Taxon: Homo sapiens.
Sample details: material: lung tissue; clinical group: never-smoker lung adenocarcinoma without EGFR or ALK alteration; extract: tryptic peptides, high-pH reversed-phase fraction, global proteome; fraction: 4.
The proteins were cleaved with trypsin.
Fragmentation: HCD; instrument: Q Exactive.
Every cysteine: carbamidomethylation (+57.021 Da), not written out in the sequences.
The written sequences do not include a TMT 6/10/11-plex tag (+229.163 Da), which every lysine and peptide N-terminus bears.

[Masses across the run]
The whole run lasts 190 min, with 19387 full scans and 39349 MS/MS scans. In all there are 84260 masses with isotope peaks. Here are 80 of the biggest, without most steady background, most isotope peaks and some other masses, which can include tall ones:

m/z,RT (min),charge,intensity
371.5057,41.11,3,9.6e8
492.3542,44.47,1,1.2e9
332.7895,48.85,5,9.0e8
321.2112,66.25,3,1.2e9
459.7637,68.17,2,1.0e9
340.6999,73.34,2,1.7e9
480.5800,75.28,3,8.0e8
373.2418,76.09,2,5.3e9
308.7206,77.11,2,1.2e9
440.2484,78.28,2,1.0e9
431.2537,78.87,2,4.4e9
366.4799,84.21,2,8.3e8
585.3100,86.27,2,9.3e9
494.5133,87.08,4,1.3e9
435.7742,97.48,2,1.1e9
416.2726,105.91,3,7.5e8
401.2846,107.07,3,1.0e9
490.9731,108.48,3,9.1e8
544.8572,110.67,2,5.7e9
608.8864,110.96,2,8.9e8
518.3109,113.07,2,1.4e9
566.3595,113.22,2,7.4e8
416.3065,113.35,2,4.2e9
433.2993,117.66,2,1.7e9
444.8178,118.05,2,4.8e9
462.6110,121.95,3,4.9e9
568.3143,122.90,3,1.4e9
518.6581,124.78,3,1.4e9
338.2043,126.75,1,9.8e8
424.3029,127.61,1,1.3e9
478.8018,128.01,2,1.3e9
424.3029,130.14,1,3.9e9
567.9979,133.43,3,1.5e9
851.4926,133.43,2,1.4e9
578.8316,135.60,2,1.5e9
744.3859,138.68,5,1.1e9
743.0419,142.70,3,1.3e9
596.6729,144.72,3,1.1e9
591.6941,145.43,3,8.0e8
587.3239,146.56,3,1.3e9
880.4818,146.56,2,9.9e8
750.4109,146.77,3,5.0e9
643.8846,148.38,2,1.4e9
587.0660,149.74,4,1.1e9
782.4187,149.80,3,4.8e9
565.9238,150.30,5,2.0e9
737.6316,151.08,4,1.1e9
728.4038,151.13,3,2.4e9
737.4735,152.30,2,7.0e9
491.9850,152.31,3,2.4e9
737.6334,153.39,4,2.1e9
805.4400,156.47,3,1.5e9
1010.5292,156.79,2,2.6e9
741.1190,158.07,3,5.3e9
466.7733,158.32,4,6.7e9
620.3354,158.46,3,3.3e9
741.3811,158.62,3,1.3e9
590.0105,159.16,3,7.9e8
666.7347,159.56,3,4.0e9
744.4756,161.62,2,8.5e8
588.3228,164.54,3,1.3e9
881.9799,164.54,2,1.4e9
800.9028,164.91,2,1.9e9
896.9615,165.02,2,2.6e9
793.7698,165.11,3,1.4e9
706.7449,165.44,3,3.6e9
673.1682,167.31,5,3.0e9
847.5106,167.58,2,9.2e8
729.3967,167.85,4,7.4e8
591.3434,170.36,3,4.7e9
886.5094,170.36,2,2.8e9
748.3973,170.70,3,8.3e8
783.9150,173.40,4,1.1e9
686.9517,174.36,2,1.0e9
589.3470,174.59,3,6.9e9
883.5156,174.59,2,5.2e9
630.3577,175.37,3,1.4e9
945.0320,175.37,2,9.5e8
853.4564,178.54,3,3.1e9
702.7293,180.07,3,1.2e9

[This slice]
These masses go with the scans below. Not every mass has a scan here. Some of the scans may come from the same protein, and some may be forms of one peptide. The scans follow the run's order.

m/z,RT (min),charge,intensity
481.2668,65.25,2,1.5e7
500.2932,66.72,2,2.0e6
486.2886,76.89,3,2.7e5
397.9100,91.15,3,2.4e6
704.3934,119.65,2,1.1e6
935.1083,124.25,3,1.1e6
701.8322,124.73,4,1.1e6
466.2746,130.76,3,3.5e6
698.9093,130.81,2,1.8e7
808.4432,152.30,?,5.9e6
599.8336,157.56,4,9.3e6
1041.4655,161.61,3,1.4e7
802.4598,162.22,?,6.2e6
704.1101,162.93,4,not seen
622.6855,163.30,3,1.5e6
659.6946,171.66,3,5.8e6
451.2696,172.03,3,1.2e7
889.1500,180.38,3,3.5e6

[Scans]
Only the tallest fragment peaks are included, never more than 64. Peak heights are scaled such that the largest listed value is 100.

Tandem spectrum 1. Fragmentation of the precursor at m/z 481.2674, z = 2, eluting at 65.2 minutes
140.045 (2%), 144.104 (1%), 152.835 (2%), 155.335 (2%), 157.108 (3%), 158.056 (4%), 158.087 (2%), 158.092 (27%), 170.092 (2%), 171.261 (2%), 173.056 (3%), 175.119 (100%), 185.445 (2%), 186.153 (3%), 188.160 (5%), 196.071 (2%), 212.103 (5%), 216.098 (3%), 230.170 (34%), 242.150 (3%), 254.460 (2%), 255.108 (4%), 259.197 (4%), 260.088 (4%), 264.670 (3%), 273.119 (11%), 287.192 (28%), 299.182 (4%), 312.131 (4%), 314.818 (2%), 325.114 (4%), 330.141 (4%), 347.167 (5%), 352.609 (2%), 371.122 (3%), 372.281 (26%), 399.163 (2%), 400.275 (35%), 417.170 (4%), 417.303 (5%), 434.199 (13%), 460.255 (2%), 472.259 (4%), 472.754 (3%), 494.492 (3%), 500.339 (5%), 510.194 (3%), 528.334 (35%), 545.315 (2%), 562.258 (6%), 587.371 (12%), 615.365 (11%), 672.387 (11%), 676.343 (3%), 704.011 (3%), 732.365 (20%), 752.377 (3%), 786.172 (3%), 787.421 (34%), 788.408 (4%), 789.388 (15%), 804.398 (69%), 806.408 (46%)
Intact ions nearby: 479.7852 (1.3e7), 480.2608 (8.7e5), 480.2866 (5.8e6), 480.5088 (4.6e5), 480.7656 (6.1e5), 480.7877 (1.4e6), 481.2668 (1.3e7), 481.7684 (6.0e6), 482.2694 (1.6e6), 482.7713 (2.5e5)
Plausible peptides:
* GLQSGDR, probability 0.99
Protein: Amine oxidase [copper-containing] 3 (AOC3, Q16853)
Peak labels: 175.12 -> y1; 347.17 -> y3; 434.20 -> y4; 562.26 -> y5; 287.19 -> b1; 400.28 -> b2; 528.33 -> b3; 615.37 -> b4; 672.39 -> b5; 787.42 -> b6; 157.11 -> y1-18; 158.09 -> y1-17; 273.12 -> y2-17; 330.14 -> y3-17; 417.17 -> y4-17; 259.20 -> a1; 372.28 -> a2; 500.34 -> a3; 587.37 -> a4; 472.26 -> precursor-18(2+); 472.75 -> precursor-17(2+); 173.06 -> internal GD; 216.10 -> internal QS; 242.15 -> internal LQ; 260.09 -> internal SGD; 230.17 -> whole tag

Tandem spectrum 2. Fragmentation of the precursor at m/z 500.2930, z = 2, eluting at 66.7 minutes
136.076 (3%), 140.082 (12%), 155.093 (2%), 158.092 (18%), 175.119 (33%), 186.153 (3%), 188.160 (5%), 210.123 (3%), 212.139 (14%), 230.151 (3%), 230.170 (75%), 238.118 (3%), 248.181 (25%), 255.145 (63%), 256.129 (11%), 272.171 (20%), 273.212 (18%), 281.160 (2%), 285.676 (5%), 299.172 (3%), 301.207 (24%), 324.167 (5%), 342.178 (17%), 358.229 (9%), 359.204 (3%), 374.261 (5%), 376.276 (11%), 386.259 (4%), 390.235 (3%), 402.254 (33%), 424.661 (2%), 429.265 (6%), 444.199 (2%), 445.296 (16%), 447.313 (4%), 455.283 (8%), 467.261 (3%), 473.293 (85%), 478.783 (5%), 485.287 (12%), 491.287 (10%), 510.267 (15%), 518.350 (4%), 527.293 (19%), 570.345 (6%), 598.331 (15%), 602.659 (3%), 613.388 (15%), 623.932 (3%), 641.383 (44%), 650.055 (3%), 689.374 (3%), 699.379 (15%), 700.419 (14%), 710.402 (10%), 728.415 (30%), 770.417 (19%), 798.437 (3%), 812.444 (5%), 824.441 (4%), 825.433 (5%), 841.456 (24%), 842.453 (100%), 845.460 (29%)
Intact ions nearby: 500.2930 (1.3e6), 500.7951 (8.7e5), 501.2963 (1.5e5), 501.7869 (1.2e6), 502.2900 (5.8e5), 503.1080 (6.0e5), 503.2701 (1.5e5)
Plausible peptides:
* ATAPASPR, probability 0.99
Protein: Uncharacterized protein C6orf132 (C6orf132, Q5T0Z8)
Peak labels: 175.12 -> y1; 272.17 -> y2; 359.20 -> y3; 527.29 -> y5; 598.33 -> y6; 699.38 -> y7; 301.21 -> b1; 402.25 -> b2; 473.29 -> b3; 570.35 -> b4; 641.38 -> b5; 728.42 -> b6; 158.09 -> y1-17; 255.15 -> y2-17; 342.18 -> y3-17; 510.27 -> y5-17; 455.28 -> b3-18; 710.40 -> b6-18; 273.21 -> a1; 374.26 -> a2; 445.30 -> a3; 613.39 -> a5; 700.42 -> a6; 491.29 -> precursor-18(2+); 238.12 -> internal PAS-18; 256.13 -> internal PAS; 230.17 -> whole tag

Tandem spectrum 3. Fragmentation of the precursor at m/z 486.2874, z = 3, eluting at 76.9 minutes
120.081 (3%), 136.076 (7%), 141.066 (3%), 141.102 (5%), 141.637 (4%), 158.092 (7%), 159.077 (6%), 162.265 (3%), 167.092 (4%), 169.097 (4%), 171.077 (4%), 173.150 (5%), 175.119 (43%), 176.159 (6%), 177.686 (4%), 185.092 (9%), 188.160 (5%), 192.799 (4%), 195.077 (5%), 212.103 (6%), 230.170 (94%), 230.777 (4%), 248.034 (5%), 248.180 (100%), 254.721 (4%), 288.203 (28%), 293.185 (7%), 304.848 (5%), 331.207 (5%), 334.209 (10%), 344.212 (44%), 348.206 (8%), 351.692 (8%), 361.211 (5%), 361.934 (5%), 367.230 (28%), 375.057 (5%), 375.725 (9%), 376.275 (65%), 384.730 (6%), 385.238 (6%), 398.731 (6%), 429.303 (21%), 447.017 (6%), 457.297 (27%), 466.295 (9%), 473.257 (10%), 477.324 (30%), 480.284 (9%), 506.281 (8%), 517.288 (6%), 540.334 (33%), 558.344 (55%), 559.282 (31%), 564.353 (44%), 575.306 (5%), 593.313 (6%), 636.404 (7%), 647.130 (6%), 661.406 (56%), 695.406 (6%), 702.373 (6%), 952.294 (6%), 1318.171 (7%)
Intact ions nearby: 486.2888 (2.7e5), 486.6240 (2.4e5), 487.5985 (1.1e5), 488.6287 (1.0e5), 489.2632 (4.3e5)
Plausible peptides:
* NITHTPSTK, probability 0.99
Protein: CAP-Gly domain-containing linker protein 4 (CLIP4, Q8N3C7)
Peak labels: 376.28 -> y1; 477.32 -> y2; 564.35 -> y3; 661.41 -> y4; 331.21 -> y4(2+); 344.21 -> b1; 457.30 -> b2; 558.34 -> b3; 695.41 -> b4; 348.21 -> b4(2+); 398.73 -> b5(2+); 540.33 -> b3-18; 429.30 -> a2; 480.28 -> precursor-18(3+); 185.09 -> internal PS; 230.17 -> whole tag

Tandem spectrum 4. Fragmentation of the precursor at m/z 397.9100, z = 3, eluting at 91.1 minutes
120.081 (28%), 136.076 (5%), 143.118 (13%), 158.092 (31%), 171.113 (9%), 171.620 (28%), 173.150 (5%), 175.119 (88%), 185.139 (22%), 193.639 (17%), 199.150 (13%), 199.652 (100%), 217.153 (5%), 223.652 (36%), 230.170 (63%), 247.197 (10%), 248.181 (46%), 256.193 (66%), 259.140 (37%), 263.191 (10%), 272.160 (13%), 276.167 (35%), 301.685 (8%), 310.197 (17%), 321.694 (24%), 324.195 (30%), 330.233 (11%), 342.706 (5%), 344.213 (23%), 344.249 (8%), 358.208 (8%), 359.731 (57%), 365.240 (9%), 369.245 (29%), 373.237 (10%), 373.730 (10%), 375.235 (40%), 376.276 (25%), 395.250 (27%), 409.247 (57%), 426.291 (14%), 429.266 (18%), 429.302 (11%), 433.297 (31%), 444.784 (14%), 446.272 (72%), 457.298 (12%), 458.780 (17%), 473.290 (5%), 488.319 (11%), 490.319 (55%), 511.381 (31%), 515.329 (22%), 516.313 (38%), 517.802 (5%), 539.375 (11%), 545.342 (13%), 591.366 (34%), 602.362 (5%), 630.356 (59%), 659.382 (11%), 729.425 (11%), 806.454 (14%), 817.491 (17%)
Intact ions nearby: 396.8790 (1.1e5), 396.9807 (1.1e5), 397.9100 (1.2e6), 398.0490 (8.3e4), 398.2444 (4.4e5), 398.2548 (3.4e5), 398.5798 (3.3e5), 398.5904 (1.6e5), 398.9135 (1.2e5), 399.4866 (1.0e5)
Plausible peptides:
* RFNVAVTR, probability 0.99
Protein: Helicase MOV-10 (MOV10, Q9HCE1)
Peak labels: 175.12 -> y1; 276.17 -> y2; 375.24 -> y3; 446.27 -> y4; 545.34 -> y5; 659.38 -> y6; 806.45 -> y7; 193.64 -> b1(2+); 324.20 -> b3(2+); 373.73 -> b4(2+); 817.49 -> b5; 409.25 -> b5(2+); 458.78 -> b6(2+); 158.09 -> y1-17; 259.14 -> y2-17; 358.21 -> y3-17; 515.33 -> b2-18; 516.31 -> b2-17; 630.36 -> b3-17; 729.43 -> b4-17; 143.12 -> internal VA-28; 171.11 -> internal VA; 272.16 -> internal AVT; 120.08 -> Imm-F; 230.17 -> whole tag

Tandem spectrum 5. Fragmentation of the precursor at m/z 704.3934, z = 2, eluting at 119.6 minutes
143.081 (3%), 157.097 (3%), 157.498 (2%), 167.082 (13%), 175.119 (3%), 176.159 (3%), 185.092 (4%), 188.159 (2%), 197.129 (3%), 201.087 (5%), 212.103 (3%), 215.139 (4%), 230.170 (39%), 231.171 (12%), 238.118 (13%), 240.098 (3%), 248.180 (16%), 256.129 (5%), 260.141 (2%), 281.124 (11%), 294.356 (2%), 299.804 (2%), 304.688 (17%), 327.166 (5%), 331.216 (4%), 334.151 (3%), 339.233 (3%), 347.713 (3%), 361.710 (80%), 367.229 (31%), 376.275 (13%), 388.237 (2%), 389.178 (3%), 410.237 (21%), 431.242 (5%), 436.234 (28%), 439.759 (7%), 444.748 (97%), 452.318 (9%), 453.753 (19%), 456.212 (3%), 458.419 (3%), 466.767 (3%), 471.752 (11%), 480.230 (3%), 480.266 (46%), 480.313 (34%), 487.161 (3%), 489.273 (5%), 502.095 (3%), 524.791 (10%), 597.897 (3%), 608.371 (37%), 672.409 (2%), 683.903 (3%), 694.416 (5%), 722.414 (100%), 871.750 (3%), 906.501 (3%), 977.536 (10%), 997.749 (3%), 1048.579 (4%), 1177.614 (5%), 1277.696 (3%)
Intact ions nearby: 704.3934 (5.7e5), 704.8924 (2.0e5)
Plausible peptides:
* HIQNPSAAELV, probability 0.99
Protein: Epidermal growth factor receptor kinase substrate 8-like protein 2 (EPS8L2, Q9H6S3)
Peak labels: 231.17 -> y2; 367.23 -> b1; 480.31 -> b2; 608.37 -> b3; 722.41 -> b4; 410.24 -> b5(2+); 906.50 -> b6; 453.75 -> b6(2+); 977.54 -> b7; 489.27 -> b7(2+); 1048.58 -> b8; 524.79 -> b8(2+); 1177.61 -> b9; 444.75 -> b6-18(2+); 480.27 -> b7-18(2+); 339.23 -> a1; 452.32 -> a2; 694.42 -> a4; 143.08 -> internal AA; 157.10 -> internal PS-28; 167.08 -> internal PS-18; 185.09 -> internal PS; 201.09 -> internal AE; 212.10 -> internal NP; 238.12 -> internal PSA-18; 256.13 -> internal PSA; 327.17 -> internal PSAA; 456.21 -> internal PSAAE; 230.17 -> whole tag

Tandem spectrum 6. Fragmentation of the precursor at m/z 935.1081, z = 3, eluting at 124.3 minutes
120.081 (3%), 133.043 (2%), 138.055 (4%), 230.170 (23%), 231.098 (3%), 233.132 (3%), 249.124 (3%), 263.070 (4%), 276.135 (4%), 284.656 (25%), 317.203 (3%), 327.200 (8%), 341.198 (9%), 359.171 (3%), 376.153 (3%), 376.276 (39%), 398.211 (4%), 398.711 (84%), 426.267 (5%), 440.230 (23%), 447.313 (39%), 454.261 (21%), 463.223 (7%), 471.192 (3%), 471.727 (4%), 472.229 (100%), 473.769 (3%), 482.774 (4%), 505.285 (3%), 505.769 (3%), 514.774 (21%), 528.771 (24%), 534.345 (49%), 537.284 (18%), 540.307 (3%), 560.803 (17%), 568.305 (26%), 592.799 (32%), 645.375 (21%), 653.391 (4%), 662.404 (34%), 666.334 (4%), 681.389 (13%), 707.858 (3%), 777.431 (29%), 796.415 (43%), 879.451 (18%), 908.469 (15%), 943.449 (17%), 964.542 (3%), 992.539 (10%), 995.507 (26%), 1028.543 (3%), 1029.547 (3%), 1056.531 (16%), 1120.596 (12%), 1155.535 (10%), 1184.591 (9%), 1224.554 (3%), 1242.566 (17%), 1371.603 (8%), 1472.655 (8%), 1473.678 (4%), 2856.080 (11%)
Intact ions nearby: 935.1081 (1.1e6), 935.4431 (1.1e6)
Plausible peptides:
* SHNLDM(+15.99)IQFTESCSMDQSAK, probability 0.99
Protein: Cathepsin E (CTSE, P14091)
Peak labels: 376.28 -> y1; 447.31 -> y2; 534.35 -> y3; 662.40 -> y4; 777.43 -> y5; 908.47 -> y6; 995.51 -> y7; 1155.54 -> y8; 1242.57 -> y9; 1371.60 -> y10; 1472.66 -> y11; 317.20 -> b1; 454.26 -> b2; 568.31 -> b3; 284.66 -> b3(2+); 681.39 -> b4; 341.20 -> b4(2+); 796.42 -> b5; 398.71 -> b5(2+); 943.45 -> b6; 472.23 -> b6(2+); 1056.53 -> b7; 528.77 -> b7(2+); 1184.59 -> b8; 592.80 -> b8(2+); 666.33 -> b9(2+); 645.38 -> y4-17; 1224.55 -> y9-18; 879.45 -> b6-64; 463.22 -> b6-18(2+); 992.54 -> b7-64; 1120.60 -> b8-64; 707.86 -> b10-18(2+); 426.27 -> a2; 540.31 -> a3; 653.39 -> a4; 1028.54 -> a7; 231.10 -> internal TE; 249.12 -> internal FT; 263.07 -> internal DM(+15.99); 276.14 -> internal QF; 376.15 -> internal LDM(+15.99); 120.08 -> Imm-F; 133.04 -> Imm-C(cam); 230.17 -> whole tag; 1029.55 -> a7 M+1

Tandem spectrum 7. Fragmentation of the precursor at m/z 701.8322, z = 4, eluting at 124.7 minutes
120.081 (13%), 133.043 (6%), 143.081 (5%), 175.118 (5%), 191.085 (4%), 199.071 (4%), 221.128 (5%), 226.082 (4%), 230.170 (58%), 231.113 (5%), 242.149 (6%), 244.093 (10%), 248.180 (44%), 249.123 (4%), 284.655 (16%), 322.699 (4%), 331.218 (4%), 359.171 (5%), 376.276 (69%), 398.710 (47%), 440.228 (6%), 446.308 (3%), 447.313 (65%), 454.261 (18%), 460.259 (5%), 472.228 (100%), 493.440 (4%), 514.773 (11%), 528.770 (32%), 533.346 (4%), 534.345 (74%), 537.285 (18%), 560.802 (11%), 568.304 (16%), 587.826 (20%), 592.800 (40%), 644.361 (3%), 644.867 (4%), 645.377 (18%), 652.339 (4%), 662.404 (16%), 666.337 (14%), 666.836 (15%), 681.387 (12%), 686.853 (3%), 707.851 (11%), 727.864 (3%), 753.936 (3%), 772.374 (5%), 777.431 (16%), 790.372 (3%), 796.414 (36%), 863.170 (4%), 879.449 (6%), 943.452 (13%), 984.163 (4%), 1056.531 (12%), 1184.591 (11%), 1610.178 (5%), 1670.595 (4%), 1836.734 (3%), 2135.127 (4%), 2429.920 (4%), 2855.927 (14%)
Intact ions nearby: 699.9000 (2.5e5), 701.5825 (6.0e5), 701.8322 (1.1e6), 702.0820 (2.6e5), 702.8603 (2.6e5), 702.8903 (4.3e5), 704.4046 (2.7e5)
Plausible peptides:
* SHNLDM(+15.99)IQFTESCSMDQSAK at M+1, probability 0.99
Protein: Cathepsin E (CTSE, P14091)
Peak labels: 376.28 -> y1; 447.31 -> y2; 534.35 -> y3; 662.40 -> y4; 777.43 -> y5; 454.26 -> b2; 568.30 -> b3; 284.66 -> b3(2+); 681.39 -> b4; 796.41 -> b5; 398.71 -> b5(2+); 943.45 -> b6; 472.23 -> b6(2+); 1056.53 -> b7; 528.77 -> b7(2+); 1184.59 -> b8; 592.80 -> b8(2+); 666.34 -> b9(2+); 645.38 -> y4-17; 322.70 -> y4-18(2+); 879.45 -> b6-64; 707.85 -> b10-18(2+); 772.37 -> b11-18(2+); 221.13 -> internal FT-28; 231.11 -> internal FT-18; 242.15 -> internal IQ; 244.09 -> internal DQ; 249.12 -> internal FT; 120.08 -> Imm-F; 133.04 -> Imm-C(cam); 230.17 -> whole tag; 666.84 -> b9(2+) M+1

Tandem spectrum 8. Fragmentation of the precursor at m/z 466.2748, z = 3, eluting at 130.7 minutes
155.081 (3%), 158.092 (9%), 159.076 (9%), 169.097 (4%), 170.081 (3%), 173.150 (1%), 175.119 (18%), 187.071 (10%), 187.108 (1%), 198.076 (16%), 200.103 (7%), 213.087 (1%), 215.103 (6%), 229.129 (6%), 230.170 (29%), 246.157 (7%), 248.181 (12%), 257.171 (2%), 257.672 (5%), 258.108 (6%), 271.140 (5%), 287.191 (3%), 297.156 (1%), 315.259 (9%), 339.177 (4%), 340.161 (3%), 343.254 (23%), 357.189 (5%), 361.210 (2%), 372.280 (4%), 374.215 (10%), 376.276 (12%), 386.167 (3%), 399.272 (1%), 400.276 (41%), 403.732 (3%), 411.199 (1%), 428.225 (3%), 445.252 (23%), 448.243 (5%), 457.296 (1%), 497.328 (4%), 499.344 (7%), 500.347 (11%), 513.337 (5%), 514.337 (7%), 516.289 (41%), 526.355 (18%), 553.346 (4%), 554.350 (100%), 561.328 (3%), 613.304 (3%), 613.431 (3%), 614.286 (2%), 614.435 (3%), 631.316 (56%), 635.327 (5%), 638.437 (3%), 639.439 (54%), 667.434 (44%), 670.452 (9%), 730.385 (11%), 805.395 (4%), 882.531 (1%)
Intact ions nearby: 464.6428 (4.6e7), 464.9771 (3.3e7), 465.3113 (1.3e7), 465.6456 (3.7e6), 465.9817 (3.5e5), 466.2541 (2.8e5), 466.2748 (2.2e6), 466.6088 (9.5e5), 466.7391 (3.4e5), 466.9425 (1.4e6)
Plausible peptides:
* LGPGLVDAAQAR, probability 0.99
Protein: Amine oxidase [copper-containing] 3 (AOC3, Q16853)
Peak labels: 175.12 -> y1; 246.16 -> y2; 374.22 -> y3; 445.25 -> y4; 516.29 -> y5; 631.32 -> y6; 730.39 -> y7; 343.25 -> b1; 400.28 -> b2; 497.33 -> b3; 554.35 -> b4; 667.43 -> b5; 158.09 -> y1-17; 229.13 -> y2-17; 357.19 -> y3-17; 428.23 -> y4-17; 613.30 -> y6-18; 614.29 -> y6-17; 315.26 -> a1; 372.28 -> a2; 526.36 -> a4; 639.44 -> a5; 155.08 -> internal GP; 159.08 -> internal DA-28; 187.07 -> internal DA; 187.11 -> internal VD-28; 200.10 -> internal AQ; 215.10 -> internal VD; 258.11 -> internal DAA; 271.14 -> internal AAQ; 386.17 -> internal DAAQ; 230.17 -> whole tag

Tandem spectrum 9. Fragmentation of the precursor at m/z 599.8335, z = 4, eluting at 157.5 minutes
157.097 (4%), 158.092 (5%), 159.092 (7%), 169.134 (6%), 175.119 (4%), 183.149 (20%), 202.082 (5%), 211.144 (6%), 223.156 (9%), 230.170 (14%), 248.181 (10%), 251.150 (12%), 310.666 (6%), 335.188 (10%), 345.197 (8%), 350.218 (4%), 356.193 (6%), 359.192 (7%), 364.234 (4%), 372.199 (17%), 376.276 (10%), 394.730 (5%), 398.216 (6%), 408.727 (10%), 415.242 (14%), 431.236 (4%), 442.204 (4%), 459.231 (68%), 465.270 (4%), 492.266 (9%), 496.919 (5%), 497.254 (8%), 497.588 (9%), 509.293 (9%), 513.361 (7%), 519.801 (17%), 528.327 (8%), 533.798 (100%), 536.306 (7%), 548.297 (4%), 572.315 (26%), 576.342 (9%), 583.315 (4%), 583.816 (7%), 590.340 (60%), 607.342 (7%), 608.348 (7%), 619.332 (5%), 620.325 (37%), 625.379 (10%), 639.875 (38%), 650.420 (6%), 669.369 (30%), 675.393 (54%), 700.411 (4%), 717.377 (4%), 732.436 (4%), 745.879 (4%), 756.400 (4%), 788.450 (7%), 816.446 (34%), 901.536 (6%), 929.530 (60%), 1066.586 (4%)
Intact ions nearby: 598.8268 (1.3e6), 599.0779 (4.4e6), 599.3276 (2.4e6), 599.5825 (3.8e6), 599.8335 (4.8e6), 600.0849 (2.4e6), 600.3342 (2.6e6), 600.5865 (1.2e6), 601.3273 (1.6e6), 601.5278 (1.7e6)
Plausible peptides:
* DFQPVLHLVALNSPLSGGM(+15.99)R, probability 0.90
Protein: Collagen alpha-1(XVIII) chain (COL18A1, P39060)
Peak labels: 175.12 -> y1; 345.20 -> b1; 492.27 -> b2; 620.33 -> b3; 717.38 -> b4; 816.45 -> b5; 929.53 -> b6; 1066.59 -> b7; 533.80 -> b7(2+); 590.34 -> b8(2+); 639.88 -> b9(2+); 675.39 -> b10(2+); 158.09 -> y1-17; 372.20 -> y4-64; 459.23 -> y5-64; 572.32 -> y6-64; 669.37 -> y7-64; 756.40 -> y8-64; 788.45 -> a5; 901.54 -> a6; 183.15 -> internal PL-28; 202.08 -> internal NS; 211.14 -> internal PL; 223.16 -> internal LH-28; 251.15 -> internal LH; 350.22 -> internal VLH; 364.23 -> internal LHL; 230.17 -> whole tag

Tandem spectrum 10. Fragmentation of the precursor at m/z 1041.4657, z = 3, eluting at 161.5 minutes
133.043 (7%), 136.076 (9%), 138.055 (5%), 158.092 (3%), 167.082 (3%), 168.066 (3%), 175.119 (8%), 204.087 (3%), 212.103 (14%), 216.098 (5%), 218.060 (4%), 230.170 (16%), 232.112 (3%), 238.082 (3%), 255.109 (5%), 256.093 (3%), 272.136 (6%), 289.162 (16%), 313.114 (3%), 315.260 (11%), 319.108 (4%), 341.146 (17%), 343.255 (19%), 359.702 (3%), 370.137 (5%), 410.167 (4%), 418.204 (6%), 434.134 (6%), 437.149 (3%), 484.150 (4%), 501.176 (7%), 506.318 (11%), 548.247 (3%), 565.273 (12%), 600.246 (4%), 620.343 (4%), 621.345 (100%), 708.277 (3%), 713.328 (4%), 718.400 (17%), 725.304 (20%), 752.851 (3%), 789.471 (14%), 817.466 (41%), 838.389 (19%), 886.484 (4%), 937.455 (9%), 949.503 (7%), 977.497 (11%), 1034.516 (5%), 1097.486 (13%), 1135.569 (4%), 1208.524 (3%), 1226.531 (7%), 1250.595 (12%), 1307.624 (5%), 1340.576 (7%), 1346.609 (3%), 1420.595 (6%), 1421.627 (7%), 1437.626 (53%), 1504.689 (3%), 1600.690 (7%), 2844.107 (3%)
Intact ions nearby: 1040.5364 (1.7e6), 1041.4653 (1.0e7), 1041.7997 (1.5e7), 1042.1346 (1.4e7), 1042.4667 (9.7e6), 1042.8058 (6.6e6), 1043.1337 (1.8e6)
Plausible peptides:
* IYDPVCGTDGNTYPNECVLCFENR, probability 0.99
Protein: Serine protease inhibitor Kazal-type 1 (SPINK1, P00995)
Peak labels: 175.12 -> y1; 289.16 -> y2; 418.20 -> y3; 565.27 -> y4; 725.30 -> y5; 838.39 -> y6; 937.46 -> y7; 1097.49 -> y8; 1226.53 -> y9; 1340.58 -> y10; 1437.63 -> y11; 1600.69 -> y12; 343.26 -> b1; 506.32 -> b2; 621.35 -> b3; 718.40 -> b4; 817.47 -> b5; 977.50 -> b6; 1034.52 -> b7; 1135.57 -> b8; 1250.60 -> b9; 1307.62 -> b10; 158.09 -> y1-17; 272.14 -> y2-17; 548.25 -> y4-17; 708.28 -> y5-17; 1208.52 -> y9-18; 1420.60 -> y11-17; 1504.69 -> b12-18; 315.26 -> a1; 789.47 -> a5; 949.50 -> a6; 212.10 -> internal PN; 216.10 -> internal NT; 218.06 -> internal CG; 319.11 -> internal CGT; 341.15 -> internal PNE; 434.13 -> internal CGTD; 437.15 -> internal CFE; 501.18 -> internal PNEC; 600.25 -> internal PNECV; 713.33 -> internal PNECVL; 133.04 -> Imm-C(cam); 136.08 -> Imm-Y; 230.17 -> whole tag

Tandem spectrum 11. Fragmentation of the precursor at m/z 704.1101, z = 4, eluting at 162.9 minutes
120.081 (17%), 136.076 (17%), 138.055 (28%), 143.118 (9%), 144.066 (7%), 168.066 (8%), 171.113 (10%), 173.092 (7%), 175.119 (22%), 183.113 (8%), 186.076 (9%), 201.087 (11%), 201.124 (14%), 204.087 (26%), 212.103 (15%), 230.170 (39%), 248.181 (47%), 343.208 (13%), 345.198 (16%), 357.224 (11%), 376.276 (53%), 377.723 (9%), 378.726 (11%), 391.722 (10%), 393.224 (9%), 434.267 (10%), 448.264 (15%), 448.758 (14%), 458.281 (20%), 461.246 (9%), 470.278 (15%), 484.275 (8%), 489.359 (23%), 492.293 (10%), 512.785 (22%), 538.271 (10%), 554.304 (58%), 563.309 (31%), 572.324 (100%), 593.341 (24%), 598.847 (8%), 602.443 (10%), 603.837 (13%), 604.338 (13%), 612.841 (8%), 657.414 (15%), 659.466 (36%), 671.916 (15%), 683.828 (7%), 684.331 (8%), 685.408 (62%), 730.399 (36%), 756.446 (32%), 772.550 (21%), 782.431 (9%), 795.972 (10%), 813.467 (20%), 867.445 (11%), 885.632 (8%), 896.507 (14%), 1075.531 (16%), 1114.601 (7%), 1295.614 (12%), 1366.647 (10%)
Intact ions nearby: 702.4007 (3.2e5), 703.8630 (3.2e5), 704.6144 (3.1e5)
Plausible peptides:
* DLNLAGTAEVGLAGYFM(+15.99)DHTVAFR, probability 0.99
Protein: Serine--tRNA ligase, mitochondrial (SARS2, Q9NP81)
Peak labels: 175.12 -> y1; 393.22 -> y3; 492.29 -> y4; 593.34 -> y5; 730.40 -> y6; 345.20 -> b1; 458.28 -> b2; 572.32 -> b3; 685.41 -> b4; 756.45 -> b5; 813.47 -> b6; 1114.60 -> b9; 1075.53 -> y9-64; 1295.61 -> y11-64; 1366.65 -> y12-64; 896.51 -> b7-18; 657.41 -> a4; 120.08 -> Imm-F; 136.08 -> Imm-Y; 230.17 -> whole tag

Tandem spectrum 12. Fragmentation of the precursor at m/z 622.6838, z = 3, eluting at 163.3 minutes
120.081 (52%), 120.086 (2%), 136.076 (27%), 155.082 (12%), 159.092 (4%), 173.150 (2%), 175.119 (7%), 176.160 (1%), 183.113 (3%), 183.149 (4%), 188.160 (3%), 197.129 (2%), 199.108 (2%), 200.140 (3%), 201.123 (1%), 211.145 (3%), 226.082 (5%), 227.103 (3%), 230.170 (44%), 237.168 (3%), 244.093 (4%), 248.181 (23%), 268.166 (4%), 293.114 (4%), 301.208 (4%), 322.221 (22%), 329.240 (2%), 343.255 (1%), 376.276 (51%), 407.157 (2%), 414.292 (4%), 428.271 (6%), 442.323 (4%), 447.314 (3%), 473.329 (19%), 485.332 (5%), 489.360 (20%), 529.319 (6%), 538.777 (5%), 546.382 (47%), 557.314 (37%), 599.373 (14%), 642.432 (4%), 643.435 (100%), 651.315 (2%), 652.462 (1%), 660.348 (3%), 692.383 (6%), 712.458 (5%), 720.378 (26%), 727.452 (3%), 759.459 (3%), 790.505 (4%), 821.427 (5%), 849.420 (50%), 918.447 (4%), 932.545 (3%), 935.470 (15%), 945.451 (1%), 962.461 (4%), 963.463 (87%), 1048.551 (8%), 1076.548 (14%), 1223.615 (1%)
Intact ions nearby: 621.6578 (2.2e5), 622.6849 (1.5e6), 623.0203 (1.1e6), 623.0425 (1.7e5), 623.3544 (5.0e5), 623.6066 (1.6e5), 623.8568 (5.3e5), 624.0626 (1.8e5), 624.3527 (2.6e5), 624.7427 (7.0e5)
Plausible peptides:
* PTEYENLFPGLK, probability 0.99
Protein: Coatomer subunit beta' (COPB2, P35606)
Peak labels: 376.28 -> y1; 489.36 -> y2; 546.38 -> y3; 643.44 -> y4; 322.22 -> y4(2+); 790.51 -> y5; 428.27 -> b2; 557.31 -> b3; 720.38 -> b4; 849.42 -> b5; 963.46 -> b6; 1076.55 -> b7; 1223.62 -> b8; 945.45 -> b6-18; 529.32 -> a3; 692.38 -> a4; 821.43 -> a5; 935.47 -> a6; 1048.55 -> a7; 155.08 -> internal PG; 226.08 -> internal EN-18; 244.09 -> internal EN; 268.17 -> internal PGL; 293.11 -> internal EY; 407.16 -> internal YEN; 120.08 -> Imm-F; 136.08 -> Imm-Y; 230.17 -> whole tag

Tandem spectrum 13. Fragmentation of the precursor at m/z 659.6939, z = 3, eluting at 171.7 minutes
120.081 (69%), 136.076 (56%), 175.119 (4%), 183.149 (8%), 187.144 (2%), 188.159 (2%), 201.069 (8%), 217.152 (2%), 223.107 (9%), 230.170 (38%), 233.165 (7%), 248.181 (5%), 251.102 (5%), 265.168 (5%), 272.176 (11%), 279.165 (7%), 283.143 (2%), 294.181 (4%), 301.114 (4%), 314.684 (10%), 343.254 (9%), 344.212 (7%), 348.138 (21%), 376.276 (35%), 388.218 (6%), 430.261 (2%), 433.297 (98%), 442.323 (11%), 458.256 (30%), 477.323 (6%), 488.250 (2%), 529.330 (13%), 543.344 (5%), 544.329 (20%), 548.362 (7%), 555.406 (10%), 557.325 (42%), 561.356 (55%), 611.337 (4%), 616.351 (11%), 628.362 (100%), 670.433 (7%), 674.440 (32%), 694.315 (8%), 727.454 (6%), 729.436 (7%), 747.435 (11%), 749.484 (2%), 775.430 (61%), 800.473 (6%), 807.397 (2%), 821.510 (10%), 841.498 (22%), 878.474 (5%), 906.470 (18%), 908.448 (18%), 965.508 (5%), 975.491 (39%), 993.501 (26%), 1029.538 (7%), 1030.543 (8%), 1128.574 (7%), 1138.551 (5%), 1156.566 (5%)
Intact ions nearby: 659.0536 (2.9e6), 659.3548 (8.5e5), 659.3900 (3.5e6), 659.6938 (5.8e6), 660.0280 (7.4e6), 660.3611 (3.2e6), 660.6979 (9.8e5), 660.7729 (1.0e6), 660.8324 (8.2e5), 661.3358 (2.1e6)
Plausible peptides:
* NNVAFMSYFLQGK, probability 0.99
Protein: Coatomer subunit beta' (COPB2, P35606)
Peak labels: 376.28 -> y1; 433.30 -> y2; 217.15 -> y2(2+); 561.36 -> y3; 674.44 -> y4; 821.51 -> y5; 344.21 -> b1; 458.26 -> b2; 557.33 -> b3; 628.36 -> b4; 775.43 -> b5; 906.47 -> b6; 993.50 -> b7; 1156.57 -> b8; 543.34 -> y3-18; 544.33 -> y3-17; 611.34 -> b4-17; 975.49 -> b7-18; 1138.55 -> b8-18; 430.26 -> a2; 529.33 -> a3; 747.44 -> a5; 878.47 -> a6; 965.51 -> a7; 1128.57 -> a8; 223.11 -> internal SY-28; 251.10 -> internal SY; 120.08 -> Imm-F; 136.08 -> Imm-Y; 230.17 -> whole tag

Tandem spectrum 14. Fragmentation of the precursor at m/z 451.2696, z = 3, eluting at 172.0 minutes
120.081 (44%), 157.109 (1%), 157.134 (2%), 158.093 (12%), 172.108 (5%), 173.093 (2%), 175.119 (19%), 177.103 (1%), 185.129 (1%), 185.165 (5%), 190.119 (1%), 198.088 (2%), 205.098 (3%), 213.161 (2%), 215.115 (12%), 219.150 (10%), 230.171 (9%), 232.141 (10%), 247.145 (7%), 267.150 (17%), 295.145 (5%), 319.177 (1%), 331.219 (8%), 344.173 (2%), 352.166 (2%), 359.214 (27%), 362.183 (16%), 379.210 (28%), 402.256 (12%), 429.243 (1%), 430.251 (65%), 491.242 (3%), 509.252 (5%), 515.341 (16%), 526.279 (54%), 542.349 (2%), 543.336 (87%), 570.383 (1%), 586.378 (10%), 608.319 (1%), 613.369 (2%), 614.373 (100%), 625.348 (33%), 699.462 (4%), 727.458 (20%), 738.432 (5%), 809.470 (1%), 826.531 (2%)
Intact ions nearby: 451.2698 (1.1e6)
Plausible peptides:
* EALAIVFFGR, probability 0.99
Protein: Amine oxidase [copper-containing] 3 (AOC3, Q16853)
Peak labels: 175.12 -> y1; 232.14 -> y2; 379.21 -> y3; 526.28 -> y4; 625.35 -> y5; 738.43 -> y6; 809.47 -> y7; 359.21 -> b1; 430.25 -> b2; 543.34 -> b3; 614.37 -> b4; 727.46 -> b5; 826.53 -> b6; 157.11 -> y1-18; 158.09 -> y1-17; 215.12 -> y2-17; 362.18 -> y3-17; 509.25 -> y4-17; 608.32 -> y5-17; 331.22 -> a1; 402.26 -> a2; 515.34 -> a3; 586.38 -> a4; 699.46 -> a5; 157.13 -> internal AL-28; 177.10 -> internal FG-28; 185.13 -> internal AL; 185.17 -> internal IV-28; 205.10 -> internal FG; 213.16 -> internal IV; 219.15 -> internal VF-28; 247.15 -> internal VF; 267.15 -> internal FF-28; 295.15 -> internal FF; 352.17 -> internal FFG; 120.08 -> Imm-F; 230.17 -> whole tag

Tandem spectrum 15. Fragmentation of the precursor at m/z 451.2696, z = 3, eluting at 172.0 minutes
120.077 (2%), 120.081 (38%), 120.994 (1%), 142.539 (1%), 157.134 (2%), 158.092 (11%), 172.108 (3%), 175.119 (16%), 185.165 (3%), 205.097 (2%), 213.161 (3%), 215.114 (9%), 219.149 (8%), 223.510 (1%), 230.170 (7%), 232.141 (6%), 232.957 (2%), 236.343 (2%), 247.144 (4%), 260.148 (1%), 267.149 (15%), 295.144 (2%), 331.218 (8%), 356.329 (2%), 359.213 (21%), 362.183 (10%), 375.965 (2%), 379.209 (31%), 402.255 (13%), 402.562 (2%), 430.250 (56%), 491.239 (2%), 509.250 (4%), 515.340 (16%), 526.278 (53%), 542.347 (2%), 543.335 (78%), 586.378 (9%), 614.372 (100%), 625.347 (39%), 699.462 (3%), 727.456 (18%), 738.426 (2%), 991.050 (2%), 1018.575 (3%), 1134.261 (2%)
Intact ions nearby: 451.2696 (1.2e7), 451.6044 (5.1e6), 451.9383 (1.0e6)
Same precursor as scan 14 and at about the same time. Recurring here: scan 14's b4, b5, y1, y2, y3, y4, y5 and y6.
Plausible peptides:
* EALAIVFFGR, probability 0.99
Protein: Amine oxidase [copper-containing] 3 (AOC3, Q16853)
Peak labels: 175.12 -> y1; 232.14 -> y2; 379.21 -> y3; 526.28 -> y4; 625.35 -> y5; 738.43 -> y6; 359.21 -> b1; 430.25 -> b2; 543.34 -> b3; 614.37 -> b4; 727.46 -> b5; 158.09 -> y1-17; 215.11 -> y2-17; 362.18 -> y3-17; 509.25 -> y4-17; 331.22 -> a1; 402.26 -> a2; 515.34 -> a3; 586.38 -> a4; 699.46 -> a5; 185.17 -> internal IV-28; 205.10 -> internal FG; 213.16 -> internal IV; 219.15 -> internal VF-28; 247.14 -> internal VF; 267.15 -> internal FF-28; 295.14 -> internal FF; 120.08 -> Imm-F; 230.17 -> whole tag

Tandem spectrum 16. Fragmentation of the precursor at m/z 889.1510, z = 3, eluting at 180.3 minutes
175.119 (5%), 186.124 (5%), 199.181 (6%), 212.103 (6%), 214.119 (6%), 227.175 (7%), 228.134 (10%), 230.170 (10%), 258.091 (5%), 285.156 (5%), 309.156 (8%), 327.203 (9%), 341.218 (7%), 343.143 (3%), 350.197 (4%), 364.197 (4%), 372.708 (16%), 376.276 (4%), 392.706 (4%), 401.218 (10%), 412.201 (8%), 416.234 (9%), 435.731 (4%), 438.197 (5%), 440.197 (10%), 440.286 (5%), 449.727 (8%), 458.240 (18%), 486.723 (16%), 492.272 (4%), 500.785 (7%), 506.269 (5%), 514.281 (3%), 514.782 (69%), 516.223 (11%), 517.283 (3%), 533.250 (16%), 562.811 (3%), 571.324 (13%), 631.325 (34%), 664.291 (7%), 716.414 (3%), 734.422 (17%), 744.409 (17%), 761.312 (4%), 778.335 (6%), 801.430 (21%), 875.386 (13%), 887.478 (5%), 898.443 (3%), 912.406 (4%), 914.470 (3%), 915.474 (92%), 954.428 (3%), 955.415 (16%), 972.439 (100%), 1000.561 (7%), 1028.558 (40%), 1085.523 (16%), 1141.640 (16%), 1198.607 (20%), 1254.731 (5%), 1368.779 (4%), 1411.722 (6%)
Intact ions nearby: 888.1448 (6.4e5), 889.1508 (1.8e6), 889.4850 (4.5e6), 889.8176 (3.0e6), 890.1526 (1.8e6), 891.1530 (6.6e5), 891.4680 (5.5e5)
Plausible peptides:
* ADTNLGNILLNVLIPPNMPCTR, probability 0.99
Protein: Nuclear pore complex protein Nup50 (NUP50, Q9UKX7)
Peak labels: 175.12 -> y1; 533.25 -> y4; 664.29 -> y5; 778.34 -> y6; 875.39 -> y7; 438.20 -> y7(2+); 972.44 -> y8; 486.72 -> y8(2+); 1085.52 -> y9; 1198.61 -> y10; 1411.72 -> y12; 416.23 -> b2; 517.28 -> b3; 631.33 -> b4; 744.41 -> b5; 801.43 -> b6; 915.47 -> b7; 1028.56 -> b8; 1141.64 -> b9; 1254.73 -> b10; 1368.78 -> b11; 516.22 -> y4-17; 761.31 -> y6-17; 954.43 -> y8-18; 955.42 -> y8-17; 898.44 -> b7-17; 716.41 -> a5; 887.48 -> a7; 1000.56 -> a8; 186.12 -> internal NV-28; 199.18 -> internal IL-28; 212.10 -> internal PN; 214.12 -> internal NV; 227.18 -> internal IL; 228.13 -> internal NL; 258.09 -> internal PC; 285.16 -> internal NLG; 309.16 -> internal PPN; 327.20 -> internal LNV; 341.22 -> internal NIL; 343.14 -> internal PNM; 440.20 -> internal PPNM; 440.29 -> internal LLNV; 230.17 -> whole tag

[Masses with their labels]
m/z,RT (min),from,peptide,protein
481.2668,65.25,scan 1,GLQSGDR,AOC3
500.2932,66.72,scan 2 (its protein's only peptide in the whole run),ATAPASPR,C6orf132 (rests on one peptide)
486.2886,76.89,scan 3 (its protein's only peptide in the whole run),NITHTPSTK,CLIP4 (rests on one peptide)
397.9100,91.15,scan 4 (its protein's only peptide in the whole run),RFNVAVTR,MOV10 (rests on one peptide)
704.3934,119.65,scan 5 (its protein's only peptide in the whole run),HIQNPSAAELV,EPS8L2 (rests on one peptide)
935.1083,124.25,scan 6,SHNLDM(+15.99)IQFTESCSMDQSAK,CTSE
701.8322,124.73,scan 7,SHNLDM(+15.99)IQFTESCSMDQSAK at M+1,CTSE
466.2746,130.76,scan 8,LGPGLVDAAQAR,AOC3
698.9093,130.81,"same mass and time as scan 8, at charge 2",LGPGLVDAAQAR,AOC3
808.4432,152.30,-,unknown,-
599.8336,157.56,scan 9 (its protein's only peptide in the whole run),DFQPVLHLVALNSPLSGGM(+15.99)R,COL18A1 (rests on one peptide)
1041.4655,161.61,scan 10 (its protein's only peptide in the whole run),IYDPVCGTDGNTYPNECVLCFENR,SPINK1 (rests on one peptide)
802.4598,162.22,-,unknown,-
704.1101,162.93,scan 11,DLNLAGTAEVGLAGYFM(+15.99)DHTVAFR,SARS2
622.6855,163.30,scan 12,PTEYENLFPGLK,COPB2
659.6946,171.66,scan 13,NNVAFMSYFLQGK,COPB2
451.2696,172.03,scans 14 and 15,EALAIVFFGR,AOC3
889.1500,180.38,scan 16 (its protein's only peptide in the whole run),ADTNLGNILLNVLIPPNMPCTR,NUP50 (rests on one peptide)

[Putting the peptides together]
- Scans 1, 8, 14 and 15: 3 peptides of Amine oxidase [copper-containing] 3 (AOC3, Q16853). These scans cover residues 79-90, 123-132 and 217-223 of its 763 residues.
- Scans 12 and 13: 2 peptides of Coatomer subunit beta' (COPB2, P35606). These scans cover residues 725-737 and 791-802 of its 906 residues.